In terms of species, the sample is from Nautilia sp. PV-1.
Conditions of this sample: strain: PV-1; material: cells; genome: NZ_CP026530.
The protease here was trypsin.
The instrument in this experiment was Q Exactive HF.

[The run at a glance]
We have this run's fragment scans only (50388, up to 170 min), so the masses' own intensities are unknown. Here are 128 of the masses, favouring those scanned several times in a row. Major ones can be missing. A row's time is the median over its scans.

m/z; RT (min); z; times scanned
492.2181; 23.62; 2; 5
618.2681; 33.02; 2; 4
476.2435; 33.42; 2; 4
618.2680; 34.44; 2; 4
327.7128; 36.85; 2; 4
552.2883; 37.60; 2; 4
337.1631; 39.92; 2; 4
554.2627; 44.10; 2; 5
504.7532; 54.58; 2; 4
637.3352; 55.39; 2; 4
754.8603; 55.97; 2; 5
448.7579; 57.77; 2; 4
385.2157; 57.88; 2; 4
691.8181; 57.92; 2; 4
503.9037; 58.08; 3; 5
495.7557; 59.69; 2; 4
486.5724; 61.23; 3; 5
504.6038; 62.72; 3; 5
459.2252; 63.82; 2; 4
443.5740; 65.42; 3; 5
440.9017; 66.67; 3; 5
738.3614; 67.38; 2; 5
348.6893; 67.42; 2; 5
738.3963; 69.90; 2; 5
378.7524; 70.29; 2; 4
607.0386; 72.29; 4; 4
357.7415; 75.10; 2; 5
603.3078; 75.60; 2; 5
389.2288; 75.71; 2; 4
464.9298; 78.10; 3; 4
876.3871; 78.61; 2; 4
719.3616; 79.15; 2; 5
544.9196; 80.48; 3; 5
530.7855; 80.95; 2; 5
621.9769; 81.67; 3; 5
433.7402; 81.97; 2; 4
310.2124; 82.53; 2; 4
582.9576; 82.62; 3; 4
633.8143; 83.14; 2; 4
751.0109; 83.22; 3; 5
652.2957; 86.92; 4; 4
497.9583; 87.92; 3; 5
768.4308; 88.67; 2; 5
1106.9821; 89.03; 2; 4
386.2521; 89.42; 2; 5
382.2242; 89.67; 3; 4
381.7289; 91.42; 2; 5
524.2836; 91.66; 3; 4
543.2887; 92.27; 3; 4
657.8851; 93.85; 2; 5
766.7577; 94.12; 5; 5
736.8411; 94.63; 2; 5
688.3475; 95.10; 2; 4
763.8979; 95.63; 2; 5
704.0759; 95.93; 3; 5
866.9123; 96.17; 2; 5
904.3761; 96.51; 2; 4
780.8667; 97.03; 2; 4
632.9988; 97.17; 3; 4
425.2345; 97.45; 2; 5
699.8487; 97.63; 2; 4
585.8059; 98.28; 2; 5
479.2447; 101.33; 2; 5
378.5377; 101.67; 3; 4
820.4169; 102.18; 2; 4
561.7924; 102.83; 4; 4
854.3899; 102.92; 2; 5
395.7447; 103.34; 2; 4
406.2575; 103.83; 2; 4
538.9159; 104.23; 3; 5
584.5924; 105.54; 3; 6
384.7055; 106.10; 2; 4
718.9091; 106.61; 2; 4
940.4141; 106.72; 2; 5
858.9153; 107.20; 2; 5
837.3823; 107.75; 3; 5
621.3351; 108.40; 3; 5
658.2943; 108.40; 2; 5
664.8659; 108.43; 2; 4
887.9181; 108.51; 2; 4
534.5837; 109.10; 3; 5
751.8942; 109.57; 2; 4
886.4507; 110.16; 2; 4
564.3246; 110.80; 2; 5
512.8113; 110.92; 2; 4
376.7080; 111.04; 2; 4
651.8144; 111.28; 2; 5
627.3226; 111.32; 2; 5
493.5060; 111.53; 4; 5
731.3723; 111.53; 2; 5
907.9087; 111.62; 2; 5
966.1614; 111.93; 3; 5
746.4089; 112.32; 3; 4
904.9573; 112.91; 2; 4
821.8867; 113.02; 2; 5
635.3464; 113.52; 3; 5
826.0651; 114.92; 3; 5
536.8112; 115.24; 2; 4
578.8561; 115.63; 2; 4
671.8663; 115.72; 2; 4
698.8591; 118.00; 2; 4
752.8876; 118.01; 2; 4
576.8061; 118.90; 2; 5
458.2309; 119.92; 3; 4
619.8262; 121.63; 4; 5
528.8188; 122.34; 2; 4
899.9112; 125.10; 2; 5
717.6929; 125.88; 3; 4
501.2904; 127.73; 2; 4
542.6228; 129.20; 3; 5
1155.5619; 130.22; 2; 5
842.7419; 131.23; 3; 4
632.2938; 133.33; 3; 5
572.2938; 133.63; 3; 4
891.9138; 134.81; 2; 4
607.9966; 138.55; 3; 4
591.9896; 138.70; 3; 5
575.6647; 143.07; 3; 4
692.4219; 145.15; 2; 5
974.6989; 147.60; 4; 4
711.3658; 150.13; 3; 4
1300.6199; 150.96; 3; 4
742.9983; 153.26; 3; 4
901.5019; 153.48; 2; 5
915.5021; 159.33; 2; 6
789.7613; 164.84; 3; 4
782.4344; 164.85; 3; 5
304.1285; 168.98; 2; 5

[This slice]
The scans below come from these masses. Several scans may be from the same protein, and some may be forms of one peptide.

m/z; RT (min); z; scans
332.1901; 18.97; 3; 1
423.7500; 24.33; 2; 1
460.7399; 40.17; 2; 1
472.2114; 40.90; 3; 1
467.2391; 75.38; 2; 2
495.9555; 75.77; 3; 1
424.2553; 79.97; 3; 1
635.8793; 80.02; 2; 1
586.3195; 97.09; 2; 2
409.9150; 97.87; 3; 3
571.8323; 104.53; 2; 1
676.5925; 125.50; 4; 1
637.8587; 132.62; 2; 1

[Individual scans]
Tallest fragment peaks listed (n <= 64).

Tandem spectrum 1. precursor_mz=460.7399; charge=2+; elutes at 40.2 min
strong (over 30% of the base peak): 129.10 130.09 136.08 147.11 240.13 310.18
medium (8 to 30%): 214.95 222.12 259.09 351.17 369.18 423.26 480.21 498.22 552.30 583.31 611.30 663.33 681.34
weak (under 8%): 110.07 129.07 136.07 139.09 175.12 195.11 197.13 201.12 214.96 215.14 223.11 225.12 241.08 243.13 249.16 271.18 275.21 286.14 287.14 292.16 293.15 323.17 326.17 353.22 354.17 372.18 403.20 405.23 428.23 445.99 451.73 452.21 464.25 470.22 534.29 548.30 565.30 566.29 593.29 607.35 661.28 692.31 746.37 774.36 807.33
Peptide: (-17.03)-QKEEIYK
Posterior probability: 99%
Alternatives: none
Protein: C4-type zinc ribbon domain-containing protein (NAMH_1454, B9L658, Nautilia profundicola)
Fragment matches: 129.10 y1-H2O, 147.11 y1, 310.18 y2, 240.13 b2, 130.09 y1-NH3, 136.08 Imm-Y, 681.34 y5, 498.22 b4, 351.17 b3-H2O, 369.18 b3, 583.31 a5, 552.30 y4, 222.12 b2-H2O, 480.21 b4-H2O, 611.30 b5, 423.26 y3, 259.09 int EE, 663.33 y5-H2O, 372.18 int EEI, 223.11 b2-NH3, 746.37 a6, 292.16 y2-H2O, 593.29 b5-H2O, 354.17 int EEI-H2O, 451.73 p-H2O^2, 534.29 y4-H2O, 241.08 int EE-H2O, 405.23 y6^2, 470.22 a4, 215.14 int EI-CO, 293.15 y2-NH3, 243.13 int EI, 774.36 b6, 225.12 int EI-H2O

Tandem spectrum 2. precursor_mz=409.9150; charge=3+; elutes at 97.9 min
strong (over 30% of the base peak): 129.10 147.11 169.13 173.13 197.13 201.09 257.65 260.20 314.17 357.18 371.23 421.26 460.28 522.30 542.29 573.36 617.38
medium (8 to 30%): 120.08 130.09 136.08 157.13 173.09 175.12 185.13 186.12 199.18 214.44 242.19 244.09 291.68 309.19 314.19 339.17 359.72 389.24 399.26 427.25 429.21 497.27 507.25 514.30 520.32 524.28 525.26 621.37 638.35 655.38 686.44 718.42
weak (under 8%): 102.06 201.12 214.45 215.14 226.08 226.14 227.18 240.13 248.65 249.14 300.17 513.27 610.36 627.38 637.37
Peptide: GKNELLIAELK
Posterior probability: 99%
Alternatives: none
Protein: C4-type zinc ribbon domain-containing protein (NAMH_1454, B9L658, Nautilia profundicola)
Fragment matches: 460.28 y4, 260.20 y2, 573.36 y5, 314.17 int IAE, 147.11 y1, 129.10 y1-H2O, 542.29 b5, 371.23 y3-H2O, 357.18 int NEL, 429.21 b4, 686.44 y6, 130.09 y1-NH3, 655.38 b6, 186.12 b2, 389.24 y3, 525.26 b5-NH3, 514.30 a5, 427.25 int LIAE, 242.19 y2-H2O, 339.17 int NEL-H2O, 524.28 b5-H2O, 638.35 b6-NH3, 300.17 b3, 102.06 Imm-E, 637.37 b6-H2O, 627.38 a6

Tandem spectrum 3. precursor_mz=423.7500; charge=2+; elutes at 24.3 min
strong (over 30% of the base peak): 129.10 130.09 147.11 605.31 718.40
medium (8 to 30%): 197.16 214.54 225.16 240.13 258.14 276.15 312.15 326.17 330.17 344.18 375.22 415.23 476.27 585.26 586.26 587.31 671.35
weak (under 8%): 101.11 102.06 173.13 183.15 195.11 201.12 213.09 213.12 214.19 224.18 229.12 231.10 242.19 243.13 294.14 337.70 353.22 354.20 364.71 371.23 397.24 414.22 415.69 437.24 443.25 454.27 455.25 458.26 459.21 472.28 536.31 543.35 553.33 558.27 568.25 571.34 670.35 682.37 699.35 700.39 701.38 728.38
Peptide: KLETVEK
Posterior probability: 99%
Alternatives: none
Protein: C4-type zinc ribbon domain-containing protein (NAMH_1454, B9L658, Nautilia profundicola)
Fragment matches: 129.10 y1-H2O, 718.40 y6, 147.11 y1, 605.31 y5, 130.09 y1-NH3, 276.15 y2, 415.23 p-NH3^2, 258.14 y2-H2O, 476.27 y4, 344.18 int LET, 587.31 y5-H2O, 375.22 y3, 326.17 int LET-H2O, 312.15 int ETV-H2O, 330.17 int ETV, 225.16 b2-NH3, 553.33 b5-H2O, 102.06 Imm-E, 243.13 int LE, 700.39 b6, 201.12 int TV, 354.20 b3-NH3, 371.23 b3, 455.25 b4-NH3, 459.21 int ETVE, 571.34 b5, 543.35 a5, 454.27 b4-H2O, 224.18 b2-H2O, 173.13 int TV-CO, 472.28 b4, 213.09 int ET-H2O, 229.12 int VE, 242.19 b2, 353.22 b3-H2O, 682.37 b6-H2O, 231.10 int ET, 101.11 a1, 214.19 a2, 443.25 int LETV, 458.26 y4-H2O

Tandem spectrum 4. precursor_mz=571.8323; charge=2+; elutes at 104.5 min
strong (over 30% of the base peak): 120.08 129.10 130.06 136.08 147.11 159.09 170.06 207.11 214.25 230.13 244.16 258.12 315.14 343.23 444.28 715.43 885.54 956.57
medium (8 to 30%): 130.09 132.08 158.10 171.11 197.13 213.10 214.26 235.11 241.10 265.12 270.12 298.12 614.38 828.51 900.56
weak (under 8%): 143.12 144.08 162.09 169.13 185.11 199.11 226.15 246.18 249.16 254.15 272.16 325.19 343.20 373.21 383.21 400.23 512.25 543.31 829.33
Peptide: WAGITAVTPVK
Posterior probability: 99%
Alternatives: none
Protein: C4-type zinc ribbon domain-containing protein (NAMH_1454, B9L658, Nautilia profundicola)
Fragment matches: 159.09 Imm-W, 343.23 y3, 129.10 y1-H2O, 885.54 y9, 230.13 a2, 715.43 y7, 956.57 y10, 444.28 y4, 258.12 b2, 147.11 y1, 315.14 b3, 614.38 y6, 130.09 y1-NH3, 828.51 y8, 197.13 int PV, 171.11 int GI, 143.12 int GI-CO, 343.20 int AGIT, 373.21 int TAVT, 272.16 int GIT, 169.13 int PV-CO, 199.11 int TP, 254.15 int GIT-H2O, 246.18 y2

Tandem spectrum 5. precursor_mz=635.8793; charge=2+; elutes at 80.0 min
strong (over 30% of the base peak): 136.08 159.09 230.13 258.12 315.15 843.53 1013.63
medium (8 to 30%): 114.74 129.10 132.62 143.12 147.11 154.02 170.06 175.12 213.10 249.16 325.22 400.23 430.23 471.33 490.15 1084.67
Compared with scan 4, the neutral mass is about 128.09 Da heavier. Shared peaks include scan 4's b2, b3 and y1. Shifted by that mass: scan 4's y3 to 471.33 (y4 here), y7 to 843.53 (y8 here), y9 to 1013.63 (y10 here), y10 to 1084.67 (y11 here).
Peptide: WAGITAVTPVKK
Posterior probability: 99%
Alternatives: none
Protein: C4-type zinc ribbon domain-containing protein (NAMH_1454, B9L658, Nautilia profundicola)
Fragment matches: 843.53 y8, 1013.63 y10, 315.15 b3, 258.12 b2, 159.09 Imm-W, 230.13 a2, 129.10 y1-H2O, 471.33 y4, 325.22 int PVK, 1084.67 y11, 147.11 y1

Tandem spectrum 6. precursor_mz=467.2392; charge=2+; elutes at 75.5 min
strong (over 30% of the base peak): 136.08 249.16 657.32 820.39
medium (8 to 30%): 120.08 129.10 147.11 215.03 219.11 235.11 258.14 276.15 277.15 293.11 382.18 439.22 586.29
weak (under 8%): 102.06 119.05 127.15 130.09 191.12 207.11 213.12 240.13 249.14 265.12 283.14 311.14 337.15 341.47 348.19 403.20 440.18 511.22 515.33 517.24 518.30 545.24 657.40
Peptide: IYAFYEK
Posterior probability: 99%
Alternatives: none
Protein: C4-type zinc ribbon domain-containing protein (NAMH_1454, B9L658, Nautilia profundicola)
Fragment matches: 136.08 Imm-Y, 249.16 a2, 657.32 y5, 820.39 y6, 439.22 y3, 120.08 Imm-F, 258.14 y2-H2O, 382.18 int YAF, 586.29 y4, 276.15 y2, 129.10 y1-H2O, 147.11 y1, 219.11 int AF, 277.15 b2, 235.11 int YA, 293.11 int YE, 130.09 y1-NH3, 283.14 int FY-CO, 311.14 int FY, 265.12 int YE-CO, 191.12 int AF-CO, 207.11 int YA-CO, 440.18 int FYE, 545.24 int YAFY, 511.22 int AFYE, 102.06 Imm-E, 348.19 b3

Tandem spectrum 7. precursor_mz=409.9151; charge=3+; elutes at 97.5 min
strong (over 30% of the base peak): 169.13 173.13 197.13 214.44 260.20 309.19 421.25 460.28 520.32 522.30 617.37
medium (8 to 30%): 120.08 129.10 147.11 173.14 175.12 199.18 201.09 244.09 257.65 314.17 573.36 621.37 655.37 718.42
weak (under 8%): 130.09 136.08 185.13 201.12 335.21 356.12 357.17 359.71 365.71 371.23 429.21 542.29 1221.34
The same precursor as scan 2 and at about the same time. Recurring here: scan 2's b4, b5, b6, y1, y2, y4 and y5.
Peptide: GKNELLIAELK
Posterior probability: 99%
Alternatives: none
Protein: C4-type zinc ribbon domain-containing protein (NAMH_1454, B9L658, Nautilia profundicola)
Fragment matches: 460.28 y4, 260.20 y2, 573.36 y5, 129.10 y1-H2O, 147.11 y1, 655.37 b6, 130.09 y1-NH3, 542.29 b5, 371.23 y3-H2O, 429.21 b4, 335.21 y6-NH3^2

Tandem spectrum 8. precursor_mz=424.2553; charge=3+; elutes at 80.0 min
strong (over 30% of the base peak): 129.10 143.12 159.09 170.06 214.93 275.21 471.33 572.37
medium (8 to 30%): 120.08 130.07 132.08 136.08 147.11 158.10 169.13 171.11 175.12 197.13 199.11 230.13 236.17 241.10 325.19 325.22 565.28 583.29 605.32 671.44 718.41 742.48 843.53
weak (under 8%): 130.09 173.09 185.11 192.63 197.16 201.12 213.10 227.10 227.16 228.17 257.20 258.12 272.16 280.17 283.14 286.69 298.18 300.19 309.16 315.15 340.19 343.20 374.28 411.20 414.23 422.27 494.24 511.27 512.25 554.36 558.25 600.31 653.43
The same neutral mass as scan 5, in a different charge state and at about the same time. Recurring here: that scan's b2, b3, y1, y4 and y8.
Peptide: WAGITAVTPVKK
Posterior probability: 99%
Alternatives: none
Protein: C4-type zinc ribbon domain-containing protein (NAMH_1454, B9L658, Nautilia profundicola)
Fragment matches: 471.33 y4, 129.10 y1-H2O, 159.09 Imm-W, 572.37 y5, 275.21 y2, 143.12 int GI-CO, 147.11 y1, 671.44 y6, 742.48 y7, 236.17 y4^2, 230.13 a2, 843.53 y8, 171.11 int GI, 325.22 int PVK, 169.13 int PV-CO, 197.13 int PV, 199.11 int TP, 374.28 y3, 201.12 int VT, 286.69 y5^2, 130.09 y1-NH3, 228.17 int VK, 258.12 b2, 653.43 y6-H2O, 257.20 y2-H2O, 511.27 b5-H2O, 173.09 int TA, 298.18 int VTP, 554.36 y5-H2O, 422.27 y8^2, 343.20 int AGIT, 600.31 b6, 272.16 int GIT, 315.15 b3, 280.17 int VTP-H2O

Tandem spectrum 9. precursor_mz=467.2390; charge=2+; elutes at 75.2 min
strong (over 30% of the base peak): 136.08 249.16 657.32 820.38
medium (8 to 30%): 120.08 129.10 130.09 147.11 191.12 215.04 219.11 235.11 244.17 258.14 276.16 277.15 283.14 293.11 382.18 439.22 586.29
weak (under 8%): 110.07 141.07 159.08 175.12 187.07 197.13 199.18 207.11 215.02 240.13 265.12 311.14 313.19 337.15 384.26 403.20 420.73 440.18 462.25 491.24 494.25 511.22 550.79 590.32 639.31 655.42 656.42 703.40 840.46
Same precursor as scan 6 and at about the same time. The peaks in common include that scan's b2, y1, y2, y3, y4, y5 and y6.
Peptide: IYAFYEK
Posterior probability: 99%
Alternatives: none
Protein: C4-type zinc ribbon domain-containing protein (NAMH_1454, B9L658, Nautilia profundicola)
Fragment matches: 136.08 Imm-Y, 249.16 a2, 657.32 y5, 820.38 y6, 439.22 y3, 382.18 int YAF, 276.16 y2, 147.11 y1, 258.14 y2-H2O, 586.29 y4, 129.10 y1-H2O, 277.15 b2, 120.08 Imm-F, 130.09 y1-NH3, 219.11 int AF, 293.11 int YE, 235.11 int YA, 191.12 int AF-CO, 283.14 int FY-CO, 265.12 int YE-CO, 311.14 int FY, 440.18 int FYE, 207.11 int YA-CO, 511.22 int AFYE, 639.31 y5-H2O

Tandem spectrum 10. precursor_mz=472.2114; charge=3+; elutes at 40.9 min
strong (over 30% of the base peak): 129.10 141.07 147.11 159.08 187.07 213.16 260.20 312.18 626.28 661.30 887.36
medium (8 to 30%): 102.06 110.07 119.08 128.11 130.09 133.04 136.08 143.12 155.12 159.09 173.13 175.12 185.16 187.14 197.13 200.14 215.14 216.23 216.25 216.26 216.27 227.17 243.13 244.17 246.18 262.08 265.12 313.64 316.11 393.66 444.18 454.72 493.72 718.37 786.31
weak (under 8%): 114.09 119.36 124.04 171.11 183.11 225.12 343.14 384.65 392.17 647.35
Peptide: GEEIVTC(+57.02)PHC(+57.02)GR
Posterior probability: 99%
Alternatives: none
Protein: C4-type zinc ribbon domain-containing protein (NAMH_1454, B9L658, Nautilia profundicola)
Fragment matches: 626.28 y5, 159.08 a2, 187.07 b2, 887.36 y7, 313.64 y5^2, 786.31 y6, 393.66 y6^2, 175.12 y1, 444.18 y7^2, 493.72 y8^2, 110.07 Imm-H, 265.12 y4^2, 102.06 Imm-E, 133.04 Imm-C(cam), 316.11 b3, 392.17 y3

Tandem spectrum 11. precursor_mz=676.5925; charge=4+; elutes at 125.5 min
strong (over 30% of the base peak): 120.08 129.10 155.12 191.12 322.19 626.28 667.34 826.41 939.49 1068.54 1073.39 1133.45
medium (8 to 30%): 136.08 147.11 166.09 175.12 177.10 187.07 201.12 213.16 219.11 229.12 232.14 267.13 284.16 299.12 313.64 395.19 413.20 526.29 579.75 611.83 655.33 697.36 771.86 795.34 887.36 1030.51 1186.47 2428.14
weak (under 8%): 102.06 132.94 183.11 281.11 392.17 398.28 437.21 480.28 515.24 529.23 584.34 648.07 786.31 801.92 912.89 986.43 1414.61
Peptide: INDKIFSEVIKGEEIVTC(+57.02)PHC(+57.02)GR isolated at M+2
Posterior probability: 98%
Alternatives: none
Protein: C4-type zinc ribbon domain-containing protein (NAMH_1454, B9L658, Nautilia profundicola)
Fragment matches: 120.08 Imm-F, 626.28 y5, 887.36 y7, 284.16 b5-NH3^2, 771.86 y13^2, 175.12 y1, 313.64 y5^2, 232.14 y2, 529.23 y4, 1414.61 y12, 584.34 b5, 986.43 y8, 801.92 b14^2, 102.06 Imm-E, 786.31 y6, 392.17 y3, 398.28 int VIKG

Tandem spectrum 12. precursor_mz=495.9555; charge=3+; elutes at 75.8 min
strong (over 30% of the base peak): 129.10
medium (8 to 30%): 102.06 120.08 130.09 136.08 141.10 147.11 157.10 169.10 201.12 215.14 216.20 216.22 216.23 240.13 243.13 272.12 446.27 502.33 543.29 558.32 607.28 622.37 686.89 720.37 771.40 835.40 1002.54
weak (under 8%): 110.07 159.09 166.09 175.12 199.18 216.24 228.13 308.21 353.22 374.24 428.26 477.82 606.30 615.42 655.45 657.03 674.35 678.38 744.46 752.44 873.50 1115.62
Peptide: LEKLEEEIKNIK
Posterior probability: 99%
Alternatives: none
Protein: C4-type zinc ribbon domain-containing protein (NAMH_1454, B9L658, Nautilia profundicola)
Fragment matches: 129.10 y1-H2O, 215.14 a2, 147.11 y1, 622.37 y10^2, 243.13 b2, 502.33 y4, 130.09 y1-NH3, 102.06 Imm-E, 558.32 y9^2, 1002.54 y8, 686.89 y11^2, 1115.62 y9, 744.46 y6, 873.50 y7, 615.42 y5, 374.24 y3, 308.21 y5^2, 678.38 y11-NH3^2, 353.22 b3-H2O

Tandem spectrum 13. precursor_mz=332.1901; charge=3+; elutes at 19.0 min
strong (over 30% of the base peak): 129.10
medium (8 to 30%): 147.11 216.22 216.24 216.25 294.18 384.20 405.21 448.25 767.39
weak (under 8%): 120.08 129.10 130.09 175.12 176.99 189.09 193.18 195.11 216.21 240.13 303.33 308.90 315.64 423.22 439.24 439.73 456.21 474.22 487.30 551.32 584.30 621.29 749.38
Peptide: VKSEKEFK
Posterior probability: 99%
Alternatives: none
Protein: C4-type zinc ribbon domain-containing protein (NAMH_1454, B9L658, Nautilia profundicola)
Fragment matches: 129.10 y1-H2O, 294.18 y2, 384.20 y6^2, 448.25 y7^2, 767.39 y6, 147.11 y1, 405.21 y3-H2O, 130.09 y1-NH3, 439.73 y7-NH3^2, 439.24 y7-H2O^2, 551.32 y4, 474.22 int SEKE, 749.38 y6-H2O, 120.08 Imm-F, 423.22 y3

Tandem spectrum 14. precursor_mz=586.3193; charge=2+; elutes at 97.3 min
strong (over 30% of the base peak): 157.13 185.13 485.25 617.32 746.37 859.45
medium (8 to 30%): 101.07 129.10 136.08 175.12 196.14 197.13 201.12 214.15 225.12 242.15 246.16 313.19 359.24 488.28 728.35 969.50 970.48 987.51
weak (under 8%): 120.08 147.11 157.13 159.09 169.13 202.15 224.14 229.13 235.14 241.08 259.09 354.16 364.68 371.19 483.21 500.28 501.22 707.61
Peptide: ALQIEEELAR
Posterior probability: 99%
Alternatives: none
Protein: C4-type zinc ribbon domain-containing protein (NAMH_1454, B9L658, Nautilia profundicola)
Fragment matches: 859.45 y7, 746.37 y6, 157.13 a2, 485.25 y8-H2O^2, 617.32 y5, 185.13 b2, 970.48 y8-NH3, 987.51 y8, 101.07 Imm-Q, 313.19 b3, 175.12 y1, 488.28 y4, 214.15 int LQ-CO, 728.35 y6-H2O, 246.16 y2, 359.24 y3, 242.15 int LQ, 969.50 y8-H2O, 259.09 int EE, 371.19 int QIE, 229.13 y2-NH3, 364.68 y6-H2O^2, 501.22 int IEEE, 241.08 int EE-H2O

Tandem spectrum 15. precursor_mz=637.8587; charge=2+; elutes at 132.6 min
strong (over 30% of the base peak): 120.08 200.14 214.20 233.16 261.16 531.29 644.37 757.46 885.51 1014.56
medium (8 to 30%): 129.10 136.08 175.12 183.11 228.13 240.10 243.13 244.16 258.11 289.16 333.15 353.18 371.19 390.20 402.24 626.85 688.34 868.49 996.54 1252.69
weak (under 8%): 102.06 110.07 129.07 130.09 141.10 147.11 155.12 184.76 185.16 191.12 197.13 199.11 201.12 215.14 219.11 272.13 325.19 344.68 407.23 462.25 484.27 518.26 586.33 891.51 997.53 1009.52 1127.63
Peptide: FLEQLIELNR
Posterior probability: 99%
Alternatives: none
Protein: C4-type zinc ribbon domain-containing protein (NAMH_1454, B9L658, Nautilia profundicola)
Fragment matches: 233.16 a2, 120.08 Imm-F, 1014.56 y8, 644.37 y5, 757.46 y6, 531.29 y4, 885.51 y7, 261.16 b2, 200.14 int LN-CO, 402.24 y3, 175.12 y1, 258.11 int EQ, 996.54 y8-H2O, 240.10 int EQ-H2O, 390.20 b3, 289.16 y2, 371.19 int LEQ, 353.18 int LEQ-H2O, 868.49 y7-NH3, 243.13 int LE, 228.13 int LN, 215.14 int LE-CO, 272.13 y2-NH3, 997.53 y8-NH3, 518.26 b4, 1127.63 y9, 484.27 int LEQL, 102.06 Imm-E

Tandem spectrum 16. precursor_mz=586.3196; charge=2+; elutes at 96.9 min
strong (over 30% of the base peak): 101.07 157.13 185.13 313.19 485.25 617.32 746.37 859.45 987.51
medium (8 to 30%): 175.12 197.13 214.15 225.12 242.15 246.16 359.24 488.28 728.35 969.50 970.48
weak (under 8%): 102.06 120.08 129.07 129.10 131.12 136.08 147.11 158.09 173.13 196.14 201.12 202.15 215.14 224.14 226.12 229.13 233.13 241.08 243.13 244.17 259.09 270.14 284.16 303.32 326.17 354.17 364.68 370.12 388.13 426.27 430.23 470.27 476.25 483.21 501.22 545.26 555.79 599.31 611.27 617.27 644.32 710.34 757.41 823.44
The same precursor as scan 14 and at about the same time. Shared peaks include that scan's y1, y2, y3, y4, y5, y6, y7 and y8.
Peptide: ALQIEEELAR
Posterior probability: 99%
Alternatives: none
Protein: C4-type zinc ribbon domain-containing protein (NAMH_1454, B9L658, Nautilia profundicola)
Fragment matches: 859.45 y7, 746.37 y6, 157.13 a2, 485.25 y8-H2O^2, 617.32 y5, 101.07 Imm-Q, 313.19 b3, 987.51 y8, 185.13 b2, 970.48 y8-NH3, 488.28 y4, 175.12 y1, 359.24 y3, 246.16 y2, 214.15 int LQ-CO, 242.15 int LQ, 969.50 y8-H2O, 728.35 y6-H2O, 225.12 int IE-H2O, 259.09 int EE, 599.31 y5-H2O, 388.13 int EEE, 243.13 int IE, 102.06 Imm-E, 370.12 int EEE-H2O, 470.27 y4-H2O, 158.09 y1-NH3, 426.27 b4, 501.22 int IEEE, 241.08 int EE-H2O, 430.23 y7^2, 215.14 int IE-CO, 364.68 y6-H2O^2, 229.13 y2-NH3

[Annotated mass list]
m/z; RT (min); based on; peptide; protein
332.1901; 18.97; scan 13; VKSEKEFK; C4-type zinc ribbon domain-containing protein (B9L658)
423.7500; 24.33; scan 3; KLETVEK; C4-type zinc ribbon domain-containing protein (B9L658)
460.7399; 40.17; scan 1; (-17.03)-QKEEIYK; C4-type zinc ribbon domain-containing protein (B9L658)
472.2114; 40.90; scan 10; GEEIVTC(+57.02)PHC(+57.02)GR; C4-type zinc ribbon domain-containing protein (B9L658)
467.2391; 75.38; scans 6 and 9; IYAFYEK; C4-type zinc ribbon domain-containing protein (B9L658)
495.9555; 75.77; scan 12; LEKLEEEIKNIK; C4-type zinc ribbon domain-containing protein (B9L658)
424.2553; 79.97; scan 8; WAGITAVTPVKK; C4-type zinc ribbon domain-containing protein (B9L658)
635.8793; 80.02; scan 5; WAGITAVTPVKK; C4-type zinc ribbon domain-containing protein (B9L658)
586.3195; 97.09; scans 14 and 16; ALQIEEELAR; C4-type zinc ribbon domain-containing protein (B9L658)
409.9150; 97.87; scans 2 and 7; GKNELLIAELK; C4-type zinc ribbon domain-containing protein (B9L658)
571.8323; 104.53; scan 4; WAGITAVTPVK; C4-type zinc ribbon domain-containing protein (B9L658)
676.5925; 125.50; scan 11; INDKIFSEVIKGEEIVTC(+57.02)PHC(+57.02)GR isolated at M+2; C4-type zinc ribbon domain-containing protein (B9L658)
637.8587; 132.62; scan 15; FLEQLIELNR; C4-type zinc ribbon domain-containing protein (B9L658)

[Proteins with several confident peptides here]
- Scans 1, 2, 3, 4, 5, 6, 7, 8, 9, 10, 11, 12, 13, 14, 15 and 16: 12 peptides of C4-type zinc ribbon domain-containing protein (NAMH_1454, B9L658, Nautilia profundicola). These scans cover residues 4-13, 46-57, 61-71, 84-101, 149-162, 175-181, 185-196 and 206-228 of its 241 residues.